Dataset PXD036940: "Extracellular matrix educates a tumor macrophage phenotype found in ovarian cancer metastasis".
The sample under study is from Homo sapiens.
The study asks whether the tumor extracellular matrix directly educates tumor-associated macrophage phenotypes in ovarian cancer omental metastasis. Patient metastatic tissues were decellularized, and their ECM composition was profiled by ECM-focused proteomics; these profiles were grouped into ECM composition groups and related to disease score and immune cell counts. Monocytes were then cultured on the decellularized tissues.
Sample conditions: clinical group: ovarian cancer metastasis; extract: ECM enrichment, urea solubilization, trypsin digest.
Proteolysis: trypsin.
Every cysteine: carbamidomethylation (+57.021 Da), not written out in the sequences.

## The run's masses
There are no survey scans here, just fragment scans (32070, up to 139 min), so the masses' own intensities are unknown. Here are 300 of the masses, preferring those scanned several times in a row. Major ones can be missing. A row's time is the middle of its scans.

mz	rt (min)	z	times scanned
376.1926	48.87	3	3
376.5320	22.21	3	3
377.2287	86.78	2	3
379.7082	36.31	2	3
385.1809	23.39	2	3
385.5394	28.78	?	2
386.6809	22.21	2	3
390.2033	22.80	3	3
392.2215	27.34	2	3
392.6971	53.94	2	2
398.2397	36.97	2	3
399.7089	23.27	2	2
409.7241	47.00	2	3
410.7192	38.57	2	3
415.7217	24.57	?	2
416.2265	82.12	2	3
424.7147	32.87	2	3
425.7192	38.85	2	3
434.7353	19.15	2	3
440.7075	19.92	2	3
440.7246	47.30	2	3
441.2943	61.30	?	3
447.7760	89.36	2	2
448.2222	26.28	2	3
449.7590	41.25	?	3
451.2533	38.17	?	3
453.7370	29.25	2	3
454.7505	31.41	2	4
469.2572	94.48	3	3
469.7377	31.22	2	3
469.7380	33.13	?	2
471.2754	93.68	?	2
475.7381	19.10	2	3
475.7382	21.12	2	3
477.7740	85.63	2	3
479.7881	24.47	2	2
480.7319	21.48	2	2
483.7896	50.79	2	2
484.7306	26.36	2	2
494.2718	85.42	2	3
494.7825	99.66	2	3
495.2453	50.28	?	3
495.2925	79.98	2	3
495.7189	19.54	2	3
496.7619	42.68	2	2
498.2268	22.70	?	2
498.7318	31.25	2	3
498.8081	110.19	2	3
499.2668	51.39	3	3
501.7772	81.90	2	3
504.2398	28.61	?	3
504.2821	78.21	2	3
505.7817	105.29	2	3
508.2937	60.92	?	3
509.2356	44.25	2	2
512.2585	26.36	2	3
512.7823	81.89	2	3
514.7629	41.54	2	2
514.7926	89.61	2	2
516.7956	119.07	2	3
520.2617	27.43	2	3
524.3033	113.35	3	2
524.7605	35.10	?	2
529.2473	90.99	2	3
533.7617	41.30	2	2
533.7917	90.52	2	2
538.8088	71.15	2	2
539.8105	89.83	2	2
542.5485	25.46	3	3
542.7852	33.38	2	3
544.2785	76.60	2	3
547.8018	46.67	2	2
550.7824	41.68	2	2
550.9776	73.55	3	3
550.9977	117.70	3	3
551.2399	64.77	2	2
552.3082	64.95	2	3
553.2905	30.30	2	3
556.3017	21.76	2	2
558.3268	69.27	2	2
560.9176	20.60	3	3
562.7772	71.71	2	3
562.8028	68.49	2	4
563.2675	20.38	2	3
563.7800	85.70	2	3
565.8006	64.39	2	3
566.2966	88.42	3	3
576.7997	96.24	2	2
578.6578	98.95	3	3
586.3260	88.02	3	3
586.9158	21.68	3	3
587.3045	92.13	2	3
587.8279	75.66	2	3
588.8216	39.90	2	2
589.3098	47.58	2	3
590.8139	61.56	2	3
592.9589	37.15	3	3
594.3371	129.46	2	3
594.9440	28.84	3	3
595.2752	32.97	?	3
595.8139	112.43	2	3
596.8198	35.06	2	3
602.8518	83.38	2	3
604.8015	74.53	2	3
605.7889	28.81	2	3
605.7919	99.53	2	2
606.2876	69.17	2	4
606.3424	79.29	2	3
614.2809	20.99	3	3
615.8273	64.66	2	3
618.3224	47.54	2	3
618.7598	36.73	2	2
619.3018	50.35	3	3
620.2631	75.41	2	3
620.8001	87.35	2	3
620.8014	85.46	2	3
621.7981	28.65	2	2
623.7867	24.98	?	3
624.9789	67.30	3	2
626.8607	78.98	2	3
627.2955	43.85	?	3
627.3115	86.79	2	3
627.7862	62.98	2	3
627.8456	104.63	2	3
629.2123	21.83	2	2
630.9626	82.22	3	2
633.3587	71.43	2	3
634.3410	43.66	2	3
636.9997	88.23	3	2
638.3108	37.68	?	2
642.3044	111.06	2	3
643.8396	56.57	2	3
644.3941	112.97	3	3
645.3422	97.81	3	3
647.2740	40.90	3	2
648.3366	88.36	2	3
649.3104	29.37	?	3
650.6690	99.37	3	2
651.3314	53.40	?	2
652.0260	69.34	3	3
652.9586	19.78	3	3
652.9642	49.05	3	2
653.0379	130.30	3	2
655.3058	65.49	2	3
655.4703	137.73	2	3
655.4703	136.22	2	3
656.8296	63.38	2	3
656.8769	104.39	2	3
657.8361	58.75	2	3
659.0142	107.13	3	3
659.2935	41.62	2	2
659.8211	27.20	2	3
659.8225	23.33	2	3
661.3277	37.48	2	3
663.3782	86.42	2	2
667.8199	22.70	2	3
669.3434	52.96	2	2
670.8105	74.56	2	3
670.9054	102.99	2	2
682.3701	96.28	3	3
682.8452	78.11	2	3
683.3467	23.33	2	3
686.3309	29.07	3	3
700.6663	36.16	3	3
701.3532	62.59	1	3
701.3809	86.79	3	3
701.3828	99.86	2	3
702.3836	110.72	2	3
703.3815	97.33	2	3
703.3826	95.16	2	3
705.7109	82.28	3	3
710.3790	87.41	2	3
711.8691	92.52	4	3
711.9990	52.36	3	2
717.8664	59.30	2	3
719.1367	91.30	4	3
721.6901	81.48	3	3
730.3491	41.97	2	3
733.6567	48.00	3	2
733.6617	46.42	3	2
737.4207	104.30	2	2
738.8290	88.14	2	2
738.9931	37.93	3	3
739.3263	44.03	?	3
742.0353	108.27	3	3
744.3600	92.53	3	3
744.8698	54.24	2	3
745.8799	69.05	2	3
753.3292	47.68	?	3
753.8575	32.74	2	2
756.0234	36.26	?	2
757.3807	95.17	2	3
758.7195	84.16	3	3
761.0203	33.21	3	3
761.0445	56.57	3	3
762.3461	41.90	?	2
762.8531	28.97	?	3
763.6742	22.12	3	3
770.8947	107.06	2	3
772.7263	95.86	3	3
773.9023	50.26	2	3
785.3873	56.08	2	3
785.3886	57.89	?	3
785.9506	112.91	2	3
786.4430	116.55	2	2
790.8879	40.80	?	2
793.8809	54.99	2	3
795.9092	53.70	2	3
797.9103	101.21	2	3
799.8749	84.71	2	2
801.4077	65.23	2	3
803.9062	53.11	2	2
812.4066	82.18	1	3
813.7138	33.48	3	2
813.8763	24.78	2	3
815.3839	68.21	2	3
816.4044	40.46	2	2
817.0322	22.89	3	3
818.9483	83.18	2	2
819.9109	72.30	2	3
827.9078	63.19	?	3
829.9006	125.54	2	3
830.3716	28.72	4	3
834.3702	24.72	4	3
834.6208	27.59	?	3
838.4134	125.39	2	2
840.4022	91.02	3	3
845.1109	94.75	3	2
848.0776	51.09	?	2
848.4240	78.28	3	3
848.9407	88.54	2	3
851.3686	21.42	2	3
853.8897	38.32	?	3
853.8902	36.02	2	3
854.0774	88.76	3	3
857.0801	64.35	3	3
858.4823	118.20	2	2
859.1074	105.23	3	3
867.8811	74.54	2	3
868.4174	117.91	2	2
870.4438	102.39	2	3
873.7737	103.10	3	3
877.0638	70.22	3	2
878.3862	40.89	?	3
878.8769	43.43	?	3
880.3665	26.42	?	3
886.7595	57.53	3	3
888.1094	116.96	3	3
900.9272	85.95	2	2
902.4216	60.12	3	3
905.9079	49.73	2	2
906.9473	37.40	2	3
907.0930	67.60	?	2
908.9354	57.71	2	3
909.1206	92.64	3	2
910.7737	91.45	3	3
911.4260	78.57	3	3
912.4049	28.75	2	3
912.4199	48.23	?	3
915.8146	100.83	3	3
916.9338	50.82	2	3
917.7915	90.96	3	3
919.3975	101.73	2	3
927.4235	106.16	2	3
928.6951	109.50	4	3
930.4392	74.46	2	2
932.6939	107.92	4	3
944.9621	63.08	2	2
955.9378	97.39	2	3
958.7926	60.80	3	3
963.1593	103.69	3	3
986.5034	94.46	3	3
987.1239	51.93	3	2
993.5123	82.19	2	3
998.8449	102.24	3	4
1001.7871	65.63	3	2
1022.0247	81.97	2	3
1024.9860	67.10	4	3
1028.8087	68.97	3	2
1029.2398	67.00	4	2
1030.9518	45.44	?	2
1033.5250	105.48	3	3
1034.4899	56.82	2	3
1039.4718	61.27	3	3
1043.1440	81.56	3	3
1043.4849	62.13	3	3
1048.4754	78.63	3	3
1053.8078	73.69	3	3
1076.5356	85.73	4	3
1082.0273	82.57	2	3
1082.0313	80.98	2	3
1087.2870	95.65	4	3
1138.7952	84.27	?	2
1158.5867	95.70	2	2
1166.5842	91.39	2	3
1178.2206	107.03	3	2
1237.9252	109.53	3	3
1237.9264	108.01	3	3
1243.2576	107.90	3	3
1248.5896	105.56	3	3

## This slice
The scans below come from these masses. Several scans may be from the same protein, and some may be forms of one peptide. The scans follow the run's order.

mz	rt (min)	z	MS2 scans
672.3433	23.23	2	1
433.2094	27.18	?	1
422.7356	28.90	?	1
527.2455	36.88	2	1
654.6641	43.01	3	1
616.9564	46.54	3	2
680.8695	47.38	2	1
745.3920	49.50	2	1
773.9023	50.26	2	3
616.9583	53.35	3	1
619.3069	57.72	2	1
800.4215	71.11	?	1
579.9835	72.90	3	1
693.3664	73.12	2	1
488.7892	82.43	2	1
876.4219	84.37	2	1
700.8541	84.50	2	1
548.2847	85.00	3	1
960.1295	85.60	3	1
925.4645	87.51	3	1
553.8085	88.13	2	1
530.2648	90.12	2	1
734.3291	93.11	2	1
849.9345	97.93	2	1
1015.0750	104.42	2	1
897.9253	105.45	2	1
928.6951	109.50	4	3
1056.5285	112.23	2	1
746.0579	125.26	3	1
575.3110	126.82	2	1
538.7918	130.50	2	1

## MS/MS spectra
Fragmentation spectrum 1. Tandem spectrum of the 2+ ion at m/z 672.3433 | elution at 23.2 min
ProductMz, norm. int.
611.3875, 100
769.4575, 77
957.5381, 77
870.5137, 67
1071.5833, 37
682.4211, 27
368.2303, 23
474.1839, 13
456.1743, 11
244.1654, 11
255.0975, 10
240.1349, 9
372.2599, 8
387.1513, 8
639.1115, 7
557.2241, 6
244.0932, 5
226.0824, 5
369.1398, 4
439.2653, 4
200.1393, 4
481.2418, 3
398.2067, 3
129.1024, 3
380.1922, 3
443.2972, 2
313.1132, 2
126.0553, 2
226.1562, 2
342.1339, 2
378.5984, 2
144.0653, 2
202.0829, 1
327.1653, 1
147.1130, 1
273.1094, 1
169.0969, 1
Fragment ions:
| m/z | ion |
|---|---|
| 611.39 | y6 |
| 769.46 | y8 |
| 957.54 | y10 |
| 870.51 | y9 |
| 1071.58 | y11 |
| 682.42 | y7 |
| 368.23 | internal PAAK |
| 474.18 | b4 |
| 456.17 | b4-H2O |
| 244.17 | y2 |
| 255.10 | b2-H2O |
| 240.13 | internal APA |
| 372.26 | y3 |
| 387.15 | b3 |
| 557.22 | b5-H2O |
| 244.09 | internal EN |
| 226.08 | internal EN-H2O |
| 369.14 | b3-H2O |
| 200.14 | internal AK |
| 129.10 | y1-H2O |
| 443.30 | y4 |
| 226.16 | y2-H2O |
| 144.07 | b1 |
| 202.08 | internal NS |
| 327.17 | internal SAPA |
| 147.11 | y1 |
| 273.11 | b2 |
| 169.10 | internal AP |
Proposed sequence: (+42.01)-TENSTSAPAAKPK (almost certain, 99%)

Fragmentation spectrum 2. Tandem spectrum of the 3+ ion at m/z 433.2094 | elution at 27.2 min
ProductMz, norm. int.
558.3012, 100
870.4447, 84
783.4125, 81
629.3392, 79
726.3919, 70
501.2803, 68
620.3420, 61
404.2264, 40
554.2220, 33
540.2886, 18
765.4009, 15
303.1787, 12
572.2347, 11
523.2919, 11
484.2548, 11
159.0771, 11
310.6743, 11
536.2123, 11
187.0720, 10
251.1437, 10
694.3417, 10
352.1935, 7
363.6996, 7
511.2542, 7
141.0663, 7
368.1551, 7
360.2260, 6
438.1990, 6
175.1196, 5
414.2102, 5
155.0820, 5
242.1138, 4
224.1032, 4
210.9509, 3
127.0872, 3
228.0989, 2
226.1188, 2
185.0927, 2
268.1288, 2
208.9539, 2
Fragment ions:
| m/z | ion |
|---|---|
| 558.30 | y6 |
| 870.44 | y10 |
| 783.41 | y9 |
| 629.34 | y7 |
| 726.39 | y8 |
| 501.28 | y5 |
| 404.23 | y4 |
| 554.22 | b7-H2O |
| 540.29 | y6-H2O |
| 765.40 | y9-H2O |
| 303.18 | y3 |
| 572.23 | b7 |
| 484.25 | y11++ |
| 159.08 | a2 |
| 187.07 | b2 |
| 251.14 | y5++ |
| 363.70 | y8++ |
| 175.12 | y1 |
| 155.08 | internal GP |
| 242.11 | internal SGP |
| 224.10 | internal SGP-H2O |
| 127.09 | internal GP-CO |
| 226.12 | internal GPA |
| 185.09 | internal PS |
Proposed sequence: GESGPSGPAGPTGAR (almost certain, 99%)

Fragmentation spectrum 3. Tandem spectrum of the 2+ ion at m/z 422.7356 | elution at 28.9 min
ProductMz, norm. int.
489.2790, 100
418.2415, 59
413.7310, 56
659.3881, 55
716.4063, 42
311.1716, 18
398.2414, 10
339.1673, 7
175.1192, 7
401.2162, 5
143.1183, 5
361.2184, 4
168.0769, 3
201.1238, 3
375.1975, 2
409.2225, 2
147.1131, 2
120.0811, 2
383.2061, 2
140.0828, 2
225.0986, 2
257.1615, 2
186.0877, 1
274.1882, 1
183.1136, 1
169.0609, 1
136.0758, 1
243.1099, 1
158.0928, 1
Fragment ions:
| m/z | ion |
|---|---|
| 489.28 | y5 |
| 418.24 | y4 |
| 413.73 | parent-H2O++ |
| 659.39 | y7 |
| 716.41 | y8 |
| 339.17 | b4-NH3 |
| 175.12 | y1 |
| 401.22 | y4-NH3 |
| 361.22 | y3 |
| 168.08 | b2-H2O |
| 409.22 | b5-H2O |
| 225.10 | b3-H2O |
| 257.16 | y2-NH3 |
| 186.09 | b2 |
| 274.19 | y2 |
| 169.06 | b2-NH3 |
| 243.11 | b3 |
| 158.09 | a2 |
Proposed sequence: QGGLAGSVR (almost certain, 99%)

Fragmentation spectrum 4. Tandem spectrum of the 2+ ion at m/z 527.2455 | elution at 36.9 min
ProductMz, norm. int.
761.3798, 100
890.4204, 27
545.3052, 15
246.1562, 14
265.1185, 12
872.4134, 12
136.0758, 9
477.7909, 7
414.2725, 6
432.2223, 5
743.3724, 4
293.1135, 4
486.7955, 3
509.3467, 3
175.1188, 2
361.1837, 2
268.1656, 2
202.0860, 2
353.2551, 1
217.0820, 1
Fragment ions:
| m/z | ion |
|---|---|
| 761.38 | y7 |
| 890.42 | y8 |
| 545.31 | y5 |
| 246.16 | y2 |
| 265.12 | a2 |
| 872.41 | y8-H2O |
| 136.08 | Y immonium |
| 432.22 | y4 |
| 743.37 | y7-H2O |
| 293.11 | b2 |
| 175.12 | y1 |
| 361.18 | y3 |
| 217.08 | internal ES |
Proposed sequence: YESELADAR (almost certain, 99%)

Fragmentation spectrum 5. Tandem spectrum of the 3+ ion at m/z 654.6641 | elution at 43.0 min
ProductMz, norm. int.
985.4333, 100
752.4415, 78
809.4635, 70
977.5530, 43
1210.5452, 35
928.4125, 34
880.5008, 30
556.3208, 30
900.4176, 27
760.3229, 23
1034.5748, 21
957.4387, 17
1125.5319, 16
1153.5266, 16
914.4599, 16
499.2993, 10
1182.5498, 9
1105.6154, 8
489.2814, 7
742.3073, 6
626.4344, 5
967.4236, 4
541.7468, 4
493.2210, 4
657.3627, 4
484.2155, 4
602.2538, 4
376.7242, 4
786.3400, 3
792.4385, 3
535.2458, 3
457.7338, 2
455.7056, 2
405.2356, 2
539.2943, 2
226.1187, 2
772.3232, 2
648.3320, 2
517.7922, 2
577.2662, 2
Fragment ions:
| m/z | ion |
|---|---|
| 985.43 | b11 |
| 752.44 | y8 |
| 809.46 | y9 |
| 977.55 | y11 |
| 1210.55 | b14 |
| 928.41 | b10 |
| 880.50 | y10 |
| 556.32 | y6 |
| 900.42 | a10 |
| 760.32 | b8 |
| 1034.57 | y12 |
| 957.44 | a11 |
| 1125.53 | a13 |
| 1153.53 | b13 |
| 499.30 | y5 |
| 1182.55 | a14 |
| 1105.62 | y13 |
| 489.28 | y11++ |
| 742.31 | b8-H2O |
| 967.42 | b11-H2O |
| 541.75 | b12++ |
| 493.22 | b11++ |
| 484.22 | b11-H2O++ |
| 602.25 | b6 |
| 376.72 | y8++ |
| 792.44 | y9-NH3 |
| 455.71 | b10-H2O++ |
| 405.24 | y9++ |
| 539.29 | y6-NH3 |
| 226.12 | internal GPA |
| 517.79 | y12++ |
| 577.27 | b13++ |
Proposed sequence: SGDRGETGPAGPAGPVGPVGAR (highly likely, 90%)

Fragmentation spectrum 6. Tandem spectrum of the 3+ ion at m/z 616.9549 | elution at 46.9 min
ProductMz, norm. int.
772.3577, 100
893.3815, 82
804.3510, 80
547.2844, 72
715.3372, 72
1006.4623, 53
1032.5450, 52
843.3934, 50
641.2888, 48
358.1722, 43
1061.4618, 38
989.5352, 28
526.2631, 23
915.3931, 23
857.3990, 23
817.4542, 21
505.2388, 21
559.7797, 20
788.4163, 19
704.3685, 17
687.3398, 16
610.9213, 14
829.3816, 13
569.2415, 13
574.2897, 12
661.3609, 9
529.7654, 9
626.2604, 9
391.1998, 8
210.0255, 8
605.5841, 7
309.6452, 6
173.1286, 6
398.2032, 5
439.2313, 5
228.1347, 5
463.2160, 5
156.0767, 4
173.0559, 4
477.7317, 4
Fragment ions:
| m/z | ion |
|---|---|
| 772.36 | y8 |
| 893.38 | b10 |
| 715.34 | y7 |
| 1006.46 | b11 |
| 843.39 | y9 |
| 358.17 | y7++ |
| 505.24 | y5 |
| 829.38 | b10-CH4SO |
| 569.24 | b6 |
| 626.26 | b7 |
| 309.65 | y6++ |
Proposed sequence: GPP(+15.99)GPM(+15.99)GPP(+15.99)GLAGPP(+15.99)GESGR (less likely, 15%); GPP(+15.99)GP(+15.99)MGPP(+15.99)GLAGPP(+15.99)GESGR (less likely, 10%); GP(+15.99)P(+15.99)GPMGPP(+15.99)GLAGPP(+15.99)GESGR (less likely, 10%)
The doubt is over which residue is modified.

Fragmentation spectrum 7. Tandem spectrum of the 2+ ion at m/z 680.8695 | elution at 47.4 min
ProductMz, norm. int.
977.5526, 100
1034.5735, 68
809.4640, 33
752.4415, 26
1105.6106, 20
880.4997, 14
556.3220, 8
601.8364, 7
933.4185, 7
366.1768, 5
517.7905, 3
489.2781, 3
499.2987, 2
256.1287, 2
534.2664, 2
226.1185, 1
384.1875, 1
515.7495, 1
Against scan 5, this peptide measures about 601.25 Da lighter. The peaks in common include that scan's y8, y9, y10, y11, y11++, y12, y12++ and y13. Moved by the same mass: scan 5's b11 to 384.19 (b5 here).
Fragment ions:
| m/z | ion |
|---|---|
| 977.55 | y11 |
| 1034.57 | y12 |
| 809.46 | y9 |
| 752.44 | y8 |
| 1105.61 | y13 |
| 880.50 | y10 |
| 556.32 | y6 |
| 601.84 | y14++ |
| 366.18 | b5-H2O |
| 517.79 | y12++ |
| 489.28 | y11++ |
| 499.30 | y5 |
| 256.13 | b3 |
| 534.27 | b7-H2O |
| 226.12 | internal GPA |
| 384.19 | b5 |
Proposed sequence: TGPAGPAGPVGPVGAR (almost certain, 99%)

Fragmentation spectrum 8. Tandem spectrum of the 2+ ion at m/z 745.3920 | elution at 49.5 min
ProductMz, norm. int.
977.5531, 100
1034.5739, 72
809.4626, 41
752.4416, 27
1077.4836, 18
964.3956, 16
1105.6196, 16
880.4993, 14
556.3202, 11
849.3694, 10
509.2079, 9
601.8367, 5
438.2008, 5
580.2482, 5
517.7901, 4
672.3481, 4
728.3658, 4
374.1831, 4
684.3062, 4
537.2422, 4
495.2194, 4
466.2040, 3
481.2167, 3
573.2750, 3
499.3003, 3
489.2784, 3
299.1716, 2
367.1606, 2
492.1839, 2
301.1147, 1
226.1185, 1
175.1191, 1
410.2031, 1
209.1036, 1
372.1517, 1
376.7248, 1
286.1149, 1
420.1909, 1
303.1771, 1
Relative to scan 7, this peptide measures about 129.05 Da heavier. Recurring here: scan 7's y9, y10, y11, y11++, y12, y12++, y13 and y14++.
Fragment ions:
| m/z | ion |
|---|---|
| 977.55 | y11 |
| 1034.57 | y12 |
| 809.46 | y9 |
| 752.44 | y8 |
| 1105.62 | y13 |
| 880.50 | y10 |
| 556.32 | y6 |
| 601.84 | y14++ |
| 438.20 | b5-H2O |
| 517.79 | y12++ |
| 495.22 | b6-H2O |
| 499.30 | y5 |
| 489.28 | y11++ |
| 367.16 | b4-H2O |
| 226.12 | internal GPA |
| 175.12 | y1 |
| 376.72 | y8++ |
| 303.18 | y3 |
Proposed sequence: ETGPAGPAGPVGPVGAR (almost certain, 99%)

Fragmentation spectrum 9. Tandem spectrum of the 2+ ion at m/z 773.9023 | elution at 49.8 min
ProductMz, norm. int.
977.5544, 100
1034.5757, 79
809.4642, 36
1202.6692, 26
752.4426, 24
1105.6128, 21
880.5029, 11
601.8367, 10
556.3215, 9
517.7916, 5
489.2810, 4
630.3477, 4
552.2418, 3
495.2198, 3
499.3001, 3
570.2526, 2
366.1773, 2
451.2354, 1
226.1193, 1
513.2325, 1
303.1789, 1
Relative to scan 8, the neutral mass is about 57.02 Da heavier. Recurring here: that scan's y9, y10, y11, y11++, y12, y12++, y13 and y14++.
Fragment ions:
| m/z | ion |
|---|---|
| 977.55 | y11 |
| 1034.58 | y12 |
| 809.46 | y9 |
| 1202.67 | y14 |
| 752.44 | y8 |
| 1105.61 | y13 |
| 880.50 | y10 |
| 601.84 | y14++ |
| 556.32 | y6 |
| 517.79 | y12++ |
| 489.28 | y11++ |
| 630.35 | y15++ |
| 552.24 | b7-H2O |
| 495.22 | b6-H2O |
| 499.30 | y5 |
| 570.25 | b7 |
| 226.12 | internal GPA |
| 513.23 | b6 |
| 303.18 | y3 |
Proposed sequence: GETGPAGPAGPVGPVGAR (almost certain, 99%)

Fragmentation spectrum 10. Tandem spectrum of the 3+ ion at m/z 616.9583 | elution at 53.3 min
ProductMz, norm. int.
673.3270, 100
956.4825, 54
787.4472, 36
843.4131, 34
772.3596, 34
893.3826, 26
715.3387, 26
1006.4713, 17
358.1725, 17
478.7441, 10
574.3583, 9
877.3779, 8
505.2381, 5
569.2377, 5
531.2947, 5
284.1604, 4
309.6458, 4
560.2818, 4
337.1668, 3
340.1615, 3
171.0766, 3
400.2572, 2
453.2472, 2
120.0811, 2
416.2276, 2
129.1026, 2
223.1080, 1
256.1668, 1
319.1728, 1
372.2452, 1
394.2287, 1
Fragment ions:
| m/z | ion |
|---|---|
| 956.48 | y10 |
| 772.36 | y8 |
| 893.38 | b10 |
| 715.34 | y7 |
| 1006.47 | b11 |
| 358.17 | y7++ |
| 478.74 | y10++ |
| 505.24 | y5 |
| 569.24 | b6 |
| 284.16 | internal P(+15.99)GL |
| 309.65 | y6++ |
| 171.08 | b2 |
| 319.17 | y3 |
Proposed sequence: GP(+15.99)P(+15.99)GPMGPP(+15.99)GLAGPP(+15.99)GESGR (less likely, 25%)

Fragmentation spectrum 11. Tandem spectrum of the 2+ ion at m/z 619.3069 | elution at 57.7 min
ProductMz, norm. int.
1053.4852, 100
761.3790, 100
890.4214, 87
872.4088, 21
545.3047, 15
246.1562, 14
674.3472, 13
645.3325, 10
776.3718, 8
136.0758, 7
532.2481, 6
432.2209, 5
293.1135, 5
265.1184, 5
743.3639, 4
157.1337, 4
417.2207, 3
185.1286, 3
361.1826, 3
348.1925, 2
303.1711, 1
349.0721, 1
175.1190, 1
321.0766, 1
Relative to scan 4, this peptide measures about 184.12 Da heavier. Shared peaks include that scan's y1, y2, y3, y4, y5, y7 and y8.
Fragment ions:
| m/z | ion |
|---|---|
| 1053.49 | y9 |
| 761.38 | y7 |
| 890.42 | y8 |
| 872.41 | y8-H2O |
| 545.30 | y5 |
| 246.16 | y2 |
| 674.35 | y6 |
| 136.08 | Y immonium |
| 432.22 | y4 |
| 293.11 | internal YE |
| 265.12 | internal YE-CO |
| 743.36 | y7-H2O |
| 157.13 | a2 |
| 185.13 | b2 |
| 361.18 | y3 |
| 348.19 | b3 |
| 175.12 | y1 |
Proposed sequence: ALYESELADAR (almost certain, 99%)

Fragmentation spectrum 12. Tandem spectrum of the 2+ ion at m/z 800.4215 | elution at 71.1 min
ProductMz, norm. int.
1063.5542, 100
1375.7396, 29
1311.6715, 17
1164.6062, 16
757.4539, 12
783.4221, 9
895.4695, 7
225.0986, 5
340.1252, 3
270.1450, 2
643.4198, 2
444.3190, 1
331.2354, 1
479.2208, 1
Fragment ions:
| m/z | ion |
|---|---|
| 1375.74 | y13 |
| 225.10 | b2 |
| 340.13 | b3 |
| 643.42 | y6 |
| 444.32 | y4 |
| 331.24 | y3 |
| 479.22 | b9++ |
Proposed sequence: SHDTTSNTLAQLLAK (highly likely, 90%)

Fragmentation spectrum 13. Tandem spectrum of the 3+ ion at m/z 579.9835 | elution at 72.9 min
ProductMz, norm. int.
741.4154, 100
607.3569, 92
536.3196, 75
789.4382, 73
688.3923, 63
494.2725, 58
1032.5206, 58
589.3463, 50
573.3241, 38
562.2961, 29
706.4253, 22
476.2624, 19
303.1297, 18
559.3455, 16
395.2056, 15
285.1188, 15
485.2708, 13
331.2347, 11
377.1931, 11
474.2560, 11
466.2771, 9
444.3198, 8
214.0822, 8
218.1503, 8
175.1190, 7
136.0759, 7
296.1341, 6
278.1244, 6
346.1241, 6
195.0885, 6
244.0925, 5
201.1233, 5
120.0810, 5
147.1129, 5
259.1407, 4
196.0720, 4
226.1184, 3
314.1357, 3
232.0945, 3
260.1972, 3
Fragment ions:
| m/z | ion |
|---|---|
| 607.36 | b6 |
| 789.44 | y7 |
| 688.39 | y6 |
| 494.27 | b5 |
| 1032.52 | y9 |
| 589.35 | b6-H2O |
| 706.43 | b7 |
| 476.26 | b5-H2O |
| 559.35 | y5 |
| 395.21 | b4 |
| 331.23 | y3 |
| 377.19 | b4-H2O |
| 466.28 | a5 |
| 444.32 | y4 |
| 218.15 | y2 |
| 296.13 | b3 |
| 278.12 | b3-H2O |
| 346.12 | internal TED |
| 195.09 | b2 |
| 244.09 | internal DQ |
| 201.12 | y2-NH3 |
| 147.11 | y1 |
Proposed sequence: GHTVVLVDQTEDILAK (almost certain, 99%)

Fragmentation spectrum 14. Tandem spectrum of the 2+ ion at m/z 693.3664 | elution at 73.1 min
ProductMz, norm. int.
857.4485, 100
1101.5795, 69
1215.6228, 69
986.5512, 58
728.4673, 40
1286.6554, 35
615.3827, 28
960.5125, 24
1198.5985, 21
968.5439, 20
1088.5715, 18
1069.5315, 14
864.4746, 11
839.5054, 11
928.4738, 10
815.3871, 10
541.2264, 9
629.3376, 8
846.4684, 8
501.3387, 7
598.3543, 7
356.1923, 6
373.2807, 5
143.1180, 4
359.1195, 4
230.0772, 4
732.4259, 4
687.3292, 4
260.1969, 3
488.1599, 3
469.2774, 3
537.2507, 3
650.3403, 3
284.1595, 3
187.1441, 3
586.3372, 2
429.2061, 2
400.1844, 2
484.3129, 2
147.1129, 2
Fragment ions:
| m/z | ion |
|---|---|
| 1101.58 | y9 |
| 1215.62 | y10 |
| 986.55 | y8 |
| 728.47 | y6 |
| 1286.66 | y11 |
| 615.38 | y5 |
| 1198.60 | y10-NH3 |
| 968.54 | y8-H2O |
| 839.51 | y7-H2O |
| 501.34 | y4 |
| 598.35 | y5-NH3 |
| 356.19 | internal LNQ |
| 373.28 | y3 |
| 143.12 | a2 |
| 359.12 | internal NDE |
| 230.08 | internal ND |
| 260.20 | y2 |
| 488.16 | internal NDEE |
| 469.28 | internal LNQL |
| 400.18 | b4 |
| 484.31 | y4-NH3 |
| 147.11 | y1 |
Proposed sequence: VANDEELNQLLK (almost certain, 99%)

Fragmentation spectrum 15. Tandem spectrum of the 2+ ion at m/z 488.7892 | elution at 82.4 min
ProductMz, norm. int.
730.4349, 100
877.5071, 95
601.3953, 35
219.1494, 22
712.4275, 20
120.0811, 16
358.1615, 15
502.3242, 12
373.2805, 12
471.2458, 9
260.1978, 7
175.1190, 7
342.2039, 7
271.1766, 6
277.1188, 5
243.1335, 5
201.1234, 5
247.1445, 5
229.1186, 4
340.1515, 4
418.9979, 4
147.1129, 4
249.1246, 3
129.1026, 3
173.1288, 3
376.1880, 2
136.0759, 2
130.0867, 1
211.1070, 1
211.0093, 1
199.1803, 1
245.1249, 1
Fragment ions:
| m/z | ion |
|---|---|
| 730.43 | y6 |
| 877.51 | y7 |
| 601.40 | y5 |
| 219.15 | a2 |
| 712.43 | y6-H2O |
| 120.08 | F immonium |
| 358.16 | internal EVE |
| 502.32 | y4 |
| 373.28 | y3 |
| 471.25 | internal EVEL |
| 260.20 | y2 |
| 342.20 | internal VEL |
| 277.12 | internal FE |
| 243.13 | internal EL |
| 201.12 | internal EV-CO |
| 247.14 | b2 |
| 229.12 | internal EV |
| 340.15 | internal EVE-H2O |
| 147.11 | y1 |
| 249.12 | internal FE-CO |
| 129.10 | y1-H2O |
| 376.19 | b3 |
| 130.09 | y1-NH3 |
| 211.11 | internal EV-H2O |
Proposed sequence: VFEVELLK (almost certain, 99%)

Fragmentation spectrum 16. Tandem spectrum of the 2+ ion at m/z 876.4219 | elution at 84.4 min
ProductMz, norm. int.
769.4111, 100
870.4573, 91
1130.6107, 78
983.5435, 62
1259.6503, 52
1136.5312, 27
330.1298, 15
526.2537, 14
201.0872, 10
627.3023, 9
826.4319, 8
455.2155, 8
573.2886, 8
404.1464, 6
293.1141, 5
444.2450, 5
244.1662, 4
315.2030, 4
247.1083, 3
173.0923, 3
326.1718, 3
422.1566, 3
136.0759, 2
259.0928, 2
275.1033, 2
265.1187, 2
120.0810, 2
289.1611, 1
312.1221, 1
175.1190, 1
Fragment ions:
| m/z | ion |
|---|---|
| 769.41 | y7 |
| 870.46 | y8 |
| 1130.61 | y10 |
| 983.54 | y9 |
| 1259.65 | y11 |
| 330.13 | b3 |
| 526.25 | internal PVEEA |
| 201.09 | b2 |
| 455.22 | internal PVEE |
| 573.29 | y5 |
| 404.15 | internal EEY-H2O |
| 293.11 | internal EY |
| 444.25 | y4 |
| 244.17 | y2 |
| 315.20 | y3 |
| 173.09 | a2 |
| 326.17 | internal PVE |
| 422.16 | internal EEY |
| 136.08 | Y immonium |
| 259.09 | internal EE |
| 275.10 | internal EY-H2O |
| 265.12 | internal EY-CO |
| 120.08 | F immonium |
| 312.12 | b3-H2O |
Proposed sequence: AEEYEFLTPVEEAPK (almost certain, 99%)

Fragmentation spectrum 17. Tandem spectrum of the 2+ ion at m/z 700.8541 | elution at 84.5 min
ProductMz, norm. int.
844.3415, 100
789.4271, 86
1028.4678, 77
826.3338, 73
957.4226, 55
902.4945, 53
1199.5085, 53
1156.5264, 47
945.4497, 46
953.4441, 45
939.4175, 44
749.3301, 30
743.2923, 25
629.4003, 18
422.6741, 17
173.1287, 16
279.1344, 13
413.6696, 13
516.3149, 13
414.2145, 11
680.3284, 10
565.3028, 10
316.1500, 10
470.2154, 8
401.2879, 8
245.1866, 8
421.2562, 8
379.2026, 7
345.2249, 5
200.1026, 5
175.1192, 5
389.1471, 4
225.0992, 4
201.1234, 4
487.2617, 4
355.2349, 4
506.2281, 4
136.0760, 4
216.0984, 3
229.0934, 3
Fragment ions:
| m/z | ion |
|---|---|
| 844.34 | b8 |
| 1028.47 | b10 |
| 826.33 | b8-H2O |
| 957.42 | b9 |
| 1156.53 | b11 |
| 939.42 | b9-H2O |
| 743.29 | b7 |
| 422.67 | b8++ |
| 413.67 | b8-H2O++ |
| 470.22 | b9-H2O++ |
| 245.19 | y2 |
| 200.10 | internal AQ |
| 225.10 | b2 |
| 355.23 | y3-H2O |
| 506.23 | b10-NH3++ |
| 216.10 | internal NT |
Proposed sequence: SHDTTSNTLAQLL (almost certain, 99%)

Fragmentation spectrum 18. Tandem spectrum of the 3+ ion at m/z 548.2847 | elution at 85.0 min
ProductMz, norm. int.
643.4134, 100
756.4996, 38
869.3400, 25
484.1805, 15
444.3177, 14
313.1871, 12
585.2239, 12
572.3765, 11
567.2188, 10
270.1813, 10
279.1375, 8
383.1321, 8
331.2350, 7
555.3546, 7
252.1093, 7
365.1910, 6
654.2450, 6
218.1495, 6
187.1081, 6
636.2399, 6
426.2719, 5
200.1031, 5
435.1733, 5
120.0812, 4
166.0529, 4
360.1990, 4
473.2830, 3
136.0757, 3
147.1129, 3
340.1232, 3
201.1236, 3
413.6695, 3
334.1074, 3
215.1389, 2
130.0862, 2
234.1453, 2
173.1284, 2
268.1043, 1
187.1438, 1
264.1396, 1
Against scan 12, this peptide measures about 43.00 Da heavier. The peaks in common include that scan's y3, y4 and y6. Moved by the same mass: scan 12's b2 to 268.10, b3 to 383.13.
Fragment ions:
| m/z | ion |
|---|---|
| 643.41 | y6 |
| 756.50 | y7 |
| 869.34 | b8-H2O |
| 484.18 | b4 |
| 444.32 | y4 |
| 313.19 | internal LAQ |
| 585.22 | b5 |
| 572.38 | y5 |
| 567.22 | b5-H2O |
| 383.13 | b3 |
| 331.24 | y3 |
| 555.35 | y5-NH3 |
| 654.25 | b6-H2O |
| 218.15 | y2 |
| 426.27 | internal LAQL |
| 200.10 | internal AQ |
| 435.17 | b8-H2O++ |
| 147.11 | y1 |
| 201.12 | y2-NH3 |
| 215.14 | internal TL |
| 130.09 | y1-NH3 |
| 268.10 | b2 |
| 187.14 | internal TL-CO |
Proposed sequence: (+43.01)-SHDTTSNTLAQLLAK (highly likely, 90%)

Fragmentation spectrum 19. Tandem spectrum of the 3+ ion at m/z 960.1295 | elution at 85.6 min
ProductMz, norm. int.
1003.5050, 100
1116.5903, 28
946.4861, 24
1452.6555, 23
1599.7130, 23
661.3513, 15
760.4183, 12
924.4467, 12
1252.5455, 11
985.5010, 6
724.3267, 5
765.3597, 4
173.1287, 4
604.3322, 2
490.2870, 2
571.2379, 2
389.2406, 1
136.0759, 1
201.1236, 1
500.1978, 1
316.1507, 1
Fragment ions:
| m/z | ion |
|---|---|
| 1003.51 | y10 |
| 1116.59 | y11 |
| 946.49 | y9 |
| 1452.66 | b14 |
| 661.35 | y6 |
| 760.42 | y7 |
| 924.45 | b9 |
| 985.50 | y10-H2O |
| 173.13 | a2 |
| 604.33 | y5 |
| 490.29 | y4 |
| 571.24 | b6-H2O |
| 389.24 | y3 |
| 136.08 | Y immonium |
| 201.12 | b2 |
| 500.20 | b5-H2O |
| 316.15 | b3 |
Proposed sequence: SIDSDAVVHPTNTDFYIGGEVGNTLEK (almost certain, 99%)

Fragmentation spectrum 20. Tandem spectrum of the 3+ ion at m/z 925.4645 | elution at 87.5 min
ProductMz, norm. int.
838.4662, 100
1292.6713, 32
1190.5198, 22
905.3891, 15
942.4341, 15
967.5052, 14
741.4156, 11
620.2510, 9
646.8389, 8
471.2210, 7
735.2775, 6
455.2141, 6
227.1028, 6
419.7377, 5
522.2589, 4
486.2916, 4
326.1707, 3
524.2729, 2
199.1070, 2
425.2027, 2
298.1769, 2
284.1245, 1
Fragment ions:
| m/z | ion |
|---|---|
| 838.47 | y8 |
| 1292.67 | y12 |
| 967.51 | y9 |
| 741.42 | y7 |
| 646.84 | y12++ |
| 455.21 | internal EEPV |
| 227.10 | internal EP |
| 419.74 | y8++ |
| 486.29 | y4 |
| 326.17 | internal EPV |
| 524.27 | internal PVTPE |
| 199.11 | internal TP |
| 425.20 | internal TPEP |
| 298.18 | internal PVT |
Proposed sequence: MLQTLNEEPVTPEPEVEPPSAPELK (about even, 60%)

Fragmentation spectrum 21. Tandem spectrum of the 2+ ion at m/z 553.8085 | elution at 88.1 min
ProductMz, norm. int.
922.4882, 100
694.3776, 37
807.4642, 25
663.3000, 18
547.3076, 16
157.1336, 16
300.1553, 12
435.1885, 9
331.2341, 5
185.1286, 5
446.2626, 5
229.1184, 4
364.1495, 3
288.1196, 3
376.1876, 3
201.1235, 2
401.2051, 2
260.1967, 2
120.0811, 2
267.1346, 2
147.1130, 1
Fragment ions:
| m/z | ion |
|---|---|
| 922.49 | y8 |
| 694.38 | y6 |
| 807.46 | y7 |
| 547.31 | y5 |
| 157.13 | a2 |
| 300.16 | b3 |
| 435.19 | internal FTDA |
| 331.23 | y3 |
| 185.13 | b2 |
| 446.26 | y4 |
| 229.12 | internal ID |
| 364.15 | internal FTD |
| 288.12 | internal TDA |
| 376.19 | internal DLF |
| 201.12 | internal ID-CO |
| 401.21 | internal TDAI |
| 260.20 | y2 |
| 120.08 | F immonium |
| 147.11 | y1 |
Proposed sequence: AIDLFTDAIK (almost certain, 99%)

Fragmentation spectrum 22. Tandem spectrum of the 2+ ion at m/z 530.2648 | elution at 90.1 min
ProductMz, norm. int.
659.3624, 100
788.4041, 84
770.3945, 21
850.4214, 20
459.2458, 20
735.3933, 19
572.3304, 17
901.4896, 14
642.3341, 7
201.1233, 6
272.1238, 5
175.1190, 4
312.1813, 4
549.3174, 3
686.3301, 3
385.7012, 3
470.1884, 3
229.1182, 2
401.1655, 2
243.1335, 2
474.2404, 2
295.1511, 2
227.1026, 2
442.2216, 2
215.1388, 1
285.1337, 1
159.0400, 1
Fragment ions:
| m/z | ion |
|---|---|
| 659.36 | y5 |
| 788.40 | y6 |
| 770.39 | y6-H2O |
| 459.25 | y3 |
| 572.33 | y4 |
| 901.49 | y7 |
| 642.33 | y5-NH3 |
| 201.12 | internal SL |
| 272.12 | b2 |
| 175.12 | y1 |
| 312.18 | y2 |
| 385.70 | y6-H2O++ |
| 470.19 | b4-H2O |
| 401.17 | b3 |
| 243.13 | internal LE |
| 295.15 | y2-NH3 |
| 442.22 | y3-NH3 |
| 215.14 | internal LE-CO |
| 285.13 | internal FH |
| 159.04 | b1 |
Proposed sequence: (+43.01)-DLESLFHR (highly likely, 90%)

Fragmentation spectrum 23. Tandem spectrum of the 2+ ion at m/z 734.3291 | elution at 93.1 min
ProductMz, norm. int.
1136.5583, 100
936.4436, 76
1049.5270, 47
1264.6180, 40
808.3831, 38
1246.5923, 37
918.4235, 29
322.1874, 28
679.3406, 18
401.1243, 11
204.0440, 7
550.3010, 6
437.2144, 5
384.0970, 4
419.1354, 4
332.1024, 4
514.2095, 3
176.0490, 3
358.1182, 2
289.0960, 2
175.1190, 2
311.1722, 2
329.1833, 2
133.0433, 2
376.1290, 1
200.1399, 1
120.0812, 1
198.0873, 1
Fragment ions:
| m/z | ion |
|---|---|
| 1136.56 | y9 |
| 936.44 | y7 |
| 1049.53 | y8 |
| 1264.62 | y10 |
| 808.38 | y6 |
| 918.42 | y7-H2O |
| 322.19 | y2 |
| 679.34 | y5 |
| 401.12 | b3-H2O |
| 204.04 | b1 |
| 550.30 | y4 |
| 437.21 | y3 |
| 419.14 | b3 |
| 332.10 | b2 |
| 514.21 | b4-H2O |
| 176.05 | a1 |
| 175.12 | y1 |
| 311.17 | internal QSL-H2O |
| 329.18 | internal QSL |
| 133.04 | C(cam) immonium |
| 120.08 | F immonium |
Proposed sequence: (+43.01)-CQSLQEELDFR (highly likely, 90%)

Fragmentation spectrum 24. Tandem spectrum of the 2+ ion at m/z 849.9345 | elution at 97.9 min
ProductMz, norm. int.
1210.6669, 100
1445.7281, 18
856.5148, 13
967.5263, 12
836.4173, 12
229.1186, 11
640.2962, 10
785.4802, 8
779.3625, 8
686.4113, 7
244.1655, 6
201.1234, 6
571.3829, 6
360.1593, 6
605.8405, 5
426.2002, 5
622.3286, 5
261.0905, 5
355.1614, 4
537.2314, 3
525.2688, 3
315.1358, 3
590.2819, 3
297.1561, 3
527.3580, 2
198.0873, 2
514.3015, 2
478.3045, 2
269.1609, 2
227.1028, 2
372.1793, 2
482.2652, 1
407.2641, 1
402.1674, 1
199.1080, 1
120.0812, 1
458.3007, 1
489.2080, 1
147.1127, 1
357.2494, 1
Fragment ions:
| m/z | ion |
|---|---|
| 1210.67 | y11 |
| 856.51 | y8 |
| 229.12 | b2 |
| 640.30 | internal PEQAVD |
| 785.48 | y7 |
| 686.41 | y6 |
| 244.17 | y2 |
| 201.12 | a2 |
| 571.38 | y5 |
| 360.16 | b3 |
| 605.84 | y11++ |
| 426.20 | internal PEQA |
| 261.09 | internal ME |
| 355.16 | internal PEQ |
| 525.27 | internal PEQAV |
| 227.10 | internal EP |
| 199.11 | internal EP-CO |
| 458.30 | y4 |
| 489.21 | b4 |
| 147.11 | y1 |
| 357.25 | y3 |
Proposed sequence: DLMEPEQAVDLTLPK (almost certain, 99%)

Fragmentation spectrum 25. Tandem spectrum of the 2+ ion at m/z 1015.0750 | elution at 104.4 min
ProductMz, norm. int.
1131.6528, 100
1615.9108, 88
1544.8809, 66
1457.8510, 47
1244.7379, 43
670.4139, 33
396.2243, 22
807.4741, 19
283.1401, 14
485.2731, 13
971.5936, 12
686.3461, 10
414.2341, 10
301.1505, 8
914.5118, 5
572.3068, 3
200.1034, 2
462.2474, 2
Fragment ions:
| m/z | ion |
|---|---|
| 1131.65 | y10 |
| 1615.91 | y16 |
| 1544.88 | y15 |
| 1457.85 | y14 |
| 1244.74 | y11 |
| 670.41 | y6 |
| 396.22 | b4-H2O |
| 807.47 | y7 |
| 283.14 | b3-H2O |
| 485.27 | b5 |
| 686.35 | b8 |
| 414.23 | b4 |
| 301.15 | b3 |
| 572.31 | b6 |
| 200.10 | b2 |
| 462.25 | internal PNIH |
Proposed sequence: (+43.01)-GVTIASGGVLPNIHPELLAK (more likely than not, 75%)

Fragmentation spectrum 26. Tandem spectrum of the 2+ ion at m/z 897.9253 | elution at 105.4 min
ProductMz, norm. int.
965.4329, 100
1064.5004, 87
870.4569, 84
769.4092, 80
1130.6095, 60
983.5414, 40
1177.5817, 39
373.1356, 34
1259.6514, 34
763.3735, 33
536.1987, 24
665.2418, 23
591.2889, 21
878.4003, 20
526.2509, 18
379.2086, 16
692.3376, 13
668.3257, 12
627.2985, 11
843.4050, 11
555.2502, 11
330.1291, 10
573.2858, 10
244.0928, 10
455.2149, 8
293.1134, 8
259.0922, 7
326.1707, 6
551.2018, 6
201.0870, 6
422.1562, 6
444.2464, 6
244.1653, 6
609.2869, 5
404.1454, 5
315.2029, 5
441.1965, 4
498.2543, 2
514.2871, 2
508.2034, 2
Relative to scan 16, this peptide measures about 43.01 Da heavier. Shared peaks include that scan's y3, y4, y5, y7, y8, y9, y10 and y11. Moved by the same mass: scan 16's b2 to 244.09, b3 to 373.14.
Fragment ions:
| m/z | ion |
|---|---|
| 870.46 | y8 |
| 769.41 | y7 |
| 1130.61 | y10 |
| 983.54 | y9 |
| 373.14 | b3 |
| 1259.65 | y11 |
| 536.20 | b4 |
| 665.24 | b5 |
| 526.25 | internal PVEEA |
| 330.13 | internal EEA |
| 573.29 | y5 |
| 244.09 | b2 |
| 455.21 | internal PVEE |
| 293.11 | internal EY |
| 259.09 | internal EE |
| 326.17 | internal PVE |
| 551.20 | internal EEYE |
| 201.09 | internal EA |
| 422.16 | internal EEY |
| 444.25 | y4 |
| 244.17 | y2 |
| 404.15 | internal EEY-H2O |
| 315.20 | y3 |
| 508.20 | a4 |
Proposed sequence: (+43.01)-AEEYEFLTPVEEAPK (highly likely, 85%)

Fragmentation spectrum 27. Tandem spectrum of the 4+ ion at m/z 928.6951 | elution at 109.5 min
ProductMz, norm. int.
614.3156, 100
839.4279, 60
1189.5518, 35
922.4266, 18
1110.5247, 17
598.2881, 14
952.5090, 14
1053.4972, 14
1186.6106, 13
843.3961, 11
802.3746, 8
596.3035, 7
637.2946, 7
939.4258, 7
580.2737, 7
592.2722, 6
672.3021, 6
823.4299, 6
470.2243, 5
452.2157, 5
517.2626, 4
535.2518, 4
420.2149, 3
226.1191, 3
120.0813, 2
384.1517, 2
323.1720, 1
Fragment ions:
| m/z | ion |
|---|---|
| 614.32 | y5 |
| 839.43 | y7 |
| 1189.55 | b14 |
| 922.43 | b11 |
| 598.29 | b7 |
| 952.51 | y8 |
| 1186.61 | y10 |
| 596.30 | y5-H2O |
| 637.29 | b8-H2O |
| 580.27 | b7-H2O |
| 452.22 | internal P(+15.99)GPPS |
| 517.26 | y4 |
| 535.25 | internal P(+15.99)PGP(+15.99)PG |
| 420.21 | y7++ |
| 226.12 | internal PQ |
| 120.08 | F immonium |
| 384.15 | b5-H2O |
| 323.17 | internal PQP |
Proposed sequence: TGDAGPVGP(+15.99)PGP(+15.99)PGPPGPP(+15.99)GPPSAGFDFSFLPQPP(+15.99)QEK (less likely, 10%); TGDAGPVGPP(+15.99)GP(+15.99)PGP(+15.99)PGPPGPPSAGFDFSFLPQPP(+15.99)QEK (less likely, 10%); TGDAGPVGP(+15.99)PGPP(+15.99)GP(+15.99)PGPPGPPSAGFDFSFLPQPP(+15.99)QEK (less likely, 10%); TGDAGPVGP(+15.99)PGP(+15.99)PGPP(+15.99)GPPGPPSAGFDFSFLPQPP(+15.99)QEK (less likely, 10%)
The doubt is over which residue is modified.

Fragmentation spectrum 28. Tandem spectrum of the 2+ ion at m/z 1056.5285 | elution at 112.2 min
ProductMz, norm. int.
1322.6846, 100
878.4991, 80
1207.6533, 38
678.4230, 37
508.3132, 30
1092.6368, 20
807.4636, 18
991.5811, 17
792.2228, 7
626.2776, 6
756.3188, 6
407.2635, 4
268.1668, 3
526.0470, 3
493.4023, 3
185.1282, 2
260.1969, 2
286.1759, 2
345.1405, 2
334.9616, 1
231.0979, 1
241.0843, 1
Fragment ions:
| m/z | ion |
|---|---|
| 1322.68 | y12 |
| 878.50 | y8 |
| 1207.65 | y11 |
| 678.42 | y6 |
| 508.31 | y4 |
| 1092.64 | y10 |
| 807.46 | y7 |
| 991.58 | y9 |
| 626.28 | b6-NH3 |
| 407.26 | y3 |
| 268.17 | b3-H2O |
| 185.13 | b2 |
| 260.20 | y2 |
| 286.18 | b3 |
| 345.14 | internal TEN |
| 231.10 | internal TE |
Proposed sequence: ALTENNFDDTIAEGITFIK (almost certain, 99%)

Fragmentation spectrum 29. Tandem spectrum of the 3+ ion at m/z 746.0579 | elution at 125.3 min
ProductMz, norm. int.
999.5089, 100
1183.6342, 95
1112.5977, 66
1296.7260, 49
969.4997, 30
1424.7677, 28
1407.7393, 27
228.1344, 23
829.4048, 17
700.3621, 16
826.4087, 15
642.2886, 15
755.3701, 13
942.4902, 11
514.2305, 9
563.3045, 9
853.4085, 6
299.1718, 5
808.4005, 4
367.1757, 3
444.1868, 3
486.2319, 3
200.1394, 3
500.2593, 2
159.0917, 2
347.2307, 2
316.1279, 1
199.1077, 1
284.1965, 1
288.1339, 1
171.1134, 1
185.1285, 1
Fragment ions:
| m/z | ion |
|---|---|
| 999.51 | y9 |
| 1183.63 | y11 |
| 1112.60 | y10 |
| 1296.73 | y12 |
| 969.50 | y17++ |
| 1424.77 | y13 |
| 228.13 | b2 |
| 829.40 | y7 |
| 700.36 | y6 |
| 642.29 | internal PTWEQ |
| 755.37 | internal PTWEQL |
| 942.49 | y8 |
| 514.23 | internal PTWE |
| 563.30 | y5 |
| 299.17 | b3 |
| 444.19 | internal WEQ |
| 200.14 | a2 |
| 500.26 | y9++ |
| 159.09 | W immonium |
| 347.23 | y3 |
| 316.13 | internal WE |
| 199.11 | internal PT |
| 284.20 | internal LGL |
| 288.13 | internal TW |
| 171.11 | internal LG |
| 185.13 | internal LA |
Proposed sequence: (+43.01)-ALAPTWEQLALGLEHSETVK (more likely than not, 80%)

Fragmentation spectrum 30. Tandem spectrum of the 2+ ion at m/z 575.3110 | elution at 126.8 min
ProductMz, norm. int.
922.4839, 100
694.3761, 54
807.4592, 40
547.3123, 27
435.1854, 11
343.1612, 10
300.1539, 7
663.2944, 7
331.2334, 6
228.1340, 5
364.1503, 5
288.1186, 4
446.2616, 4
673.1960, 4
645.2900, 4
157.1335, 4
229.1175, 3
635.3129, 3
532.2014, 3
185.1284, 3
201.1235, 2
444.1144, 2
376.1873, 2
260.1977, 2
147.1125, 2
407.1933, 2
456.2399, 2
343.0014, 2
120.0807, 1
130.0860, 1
Relative to scan 21, the neutral mass is about 43.01 Da heavier. Shared peaks include scan 21's y1, y2, y3, y4, y5, y6, y7 and y8. Shifted by that mass: scan 21's b2 to 228.13, b3 to 343.16.
Fragment ions:
| m/z | ion |
|---|---|
| 922.48 | y8 |
| 694.38 | y6 |
| 807.46 | y7 |
| 547.31 | y5 |
| 435.19 | internal FTDA |
| 343.16 | b3 |
| 300.15 | internal DAI |
| 331.23 | y3 |
| 228.13 | b2 |
| 364.15 | internal FTD |
| 288.12 | internal TDA |
| 446.26 | y4 |
| 157.13 | internal AI-CO |
| 229.12 | internal ID |
| 185.13 | internal AI |
| 201.12 | internal ID-CO |
| 376.19 | internal DLF |
| 260.20 | y2 |
| 147.11 | y1 |
| 456.24 | b4 |
| 120.08 | F immonium |
| 130.09 | y1-NH3 |
Proposed sequence: (+43.01)-AIDLFTDAIK (more likely than not, 75%)

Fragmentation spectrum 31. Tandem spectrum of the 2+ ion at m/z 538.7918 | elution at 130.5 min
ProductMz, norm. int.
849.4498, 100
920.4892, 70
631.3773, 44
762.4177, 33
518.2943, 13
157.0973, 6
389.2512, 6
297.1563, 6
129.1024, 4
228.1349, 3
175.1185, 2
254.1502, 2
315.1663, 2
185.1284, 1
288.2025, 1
Fragment ions:
| m/z | ion |
|---|---|
| 849.45 | y7 |
| 920.49 | y8 |
| 631.38 | y5 |
| 762.42 | y6 |
| 518.29 | y4 |
| 157.10 | b1 |
| 389.25 | y3 |
| 297.16 | b3-H2O |
| 129.10 | a1 |
| 228.13 | b2 |
| 175.12 | y1 |
| 315.17 | b3 |
| 288.20 | y2 |
Proposed sequence: (+43.01)-LASMLETLR (highly likely, 85%)

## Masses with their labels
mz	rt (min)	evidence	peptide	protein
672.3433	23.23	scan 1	(+42.01)-TENSTSAPAAKPK	H1-0
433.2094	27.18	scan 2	GESGPSGPAGPTGAR	COL1A1
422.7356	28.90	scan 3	QGGLAGSVR	CAVIN3
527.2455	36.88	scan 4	YESELADAR	LMNB2
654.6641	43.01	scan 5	SGDRGETGPAGPAGPVGPVGAR	COL1A1
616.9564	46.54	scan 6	GPP(+15.99)GPM(+15.99)GPP(+15.99)GLAGPP(+15.99)GESGR (only a guess)	COL1A1, if the peptide is right
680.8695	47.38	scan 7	TGPAGPAGPVGPVGAR	COL1A1
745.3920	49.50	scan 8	ETGPAGPAGPVGPVGAR	COL1A1
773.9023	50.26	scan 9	GETGPAGPAGPVGPVGAR	COL1A1
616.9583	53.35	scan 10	GP(+15.99)P(+15.99)GPMGPP(+15.99)GLAGPP(+15.99)GESGR (only a guess)	COL1A1, if the peptide is right
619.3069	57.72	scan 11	ALYESELADAR	LMNB2
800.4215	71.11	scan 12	SHDTTSNTLAQLLAK	CAVIN3
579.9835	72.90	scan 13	GHTVVLVDQTEDILAK	HADH
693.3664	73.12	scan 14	VANDEELNQLLK	MACROH2A1 (or a close relative)
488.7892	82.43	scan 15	VFEVELLK	FKBP2
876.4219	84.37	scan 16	AEEYEFLTPVEEAPK	ARHGDIA
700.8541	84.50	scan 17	SHDTTSNTLAQLL	CAVIN3
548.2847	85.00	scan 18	(+43.01)-SHDTTSNTLAQLLAK	CAVIN3
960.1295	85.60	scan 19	SIDSDAVVHPTNTDFYIGGEVGNTLEK	MACROH2A1
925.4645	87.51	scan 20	MLQTLNEEPVTPEPEVEPPSAPELK (uncertain)	TXNDC5, if the peptide is right
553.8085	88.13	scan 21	AIDLFTDAIK	ST13 (or a close relative)
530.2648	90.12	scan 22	(+43.01)-DLESLFHR	LMNB2
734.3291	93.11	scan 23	(+43.01)-CQSLQEELDFR	LMNB2
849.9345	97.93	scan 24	DLMEPEQAVDLTLPK	XRCC6
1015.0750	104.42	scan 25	(+43.01)-GVTIASGGVLPNIHPELLAK (uncertain)	MACROH2A1, if the peptide is right
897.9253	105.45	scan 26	(+43.01)-AEEYEFLTPVEEAPK	ARHGDIA
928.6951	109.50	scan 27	TGDAGPVGP(+15.99)PGP(+15.99)PGPPGPP(+15.99)GPPSAGFDFSFLPQPP(+15.99)QEK (only a guess)	COL1A1, if the peptide is right
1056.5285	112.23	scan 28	ALTENNFDDTIAEGITFIK	TXNDC5
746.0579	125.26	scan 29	(+43.01)-ALAPTWEQLALGLEHSETVK (uncertain)	TXNDC5, if the peptide is right
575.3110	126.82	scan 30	(+43.01)-AIDLFTDAIK (uncertain)	ST13 (or a close relative), if the peptide is right
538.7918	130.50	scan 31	(+43.01)-LASMLETLR	CAVIN3

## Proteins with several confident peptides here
- Scans 2, 5, 7, 8 and 9: 5 peptides of Collagen alpha-1(I) chain (COL1A1, P02452). These scans cover residues 782-796 and 1063-1084 of its 1464 residues. Scans 6, 10 and 27 may belong here too.
- Scans 3, 12, 17, 18 and 31: 4 peptides of Caveolae-associated protein 3 (CAVIN3, Q969G5). These scans cover residues 32-40, 50-58 and 70-84 of its 261 residues.
- Scans 4, 11, 22 and 23: 4 peptides of Lamin-B2 (LMNB2, Q03252). These scans cover residues 94-104, 151-158 and 212-222 of its 620 residues.
- Scans 14 and 19: 2 peptides of Core histone macro-H2A.1 (MACROH2A1, O75367). These scans cover residues 85-96 and 206-232 of its 369 residues. 1 of the peptides could also come from a close relative. Scan 25 may belong here too.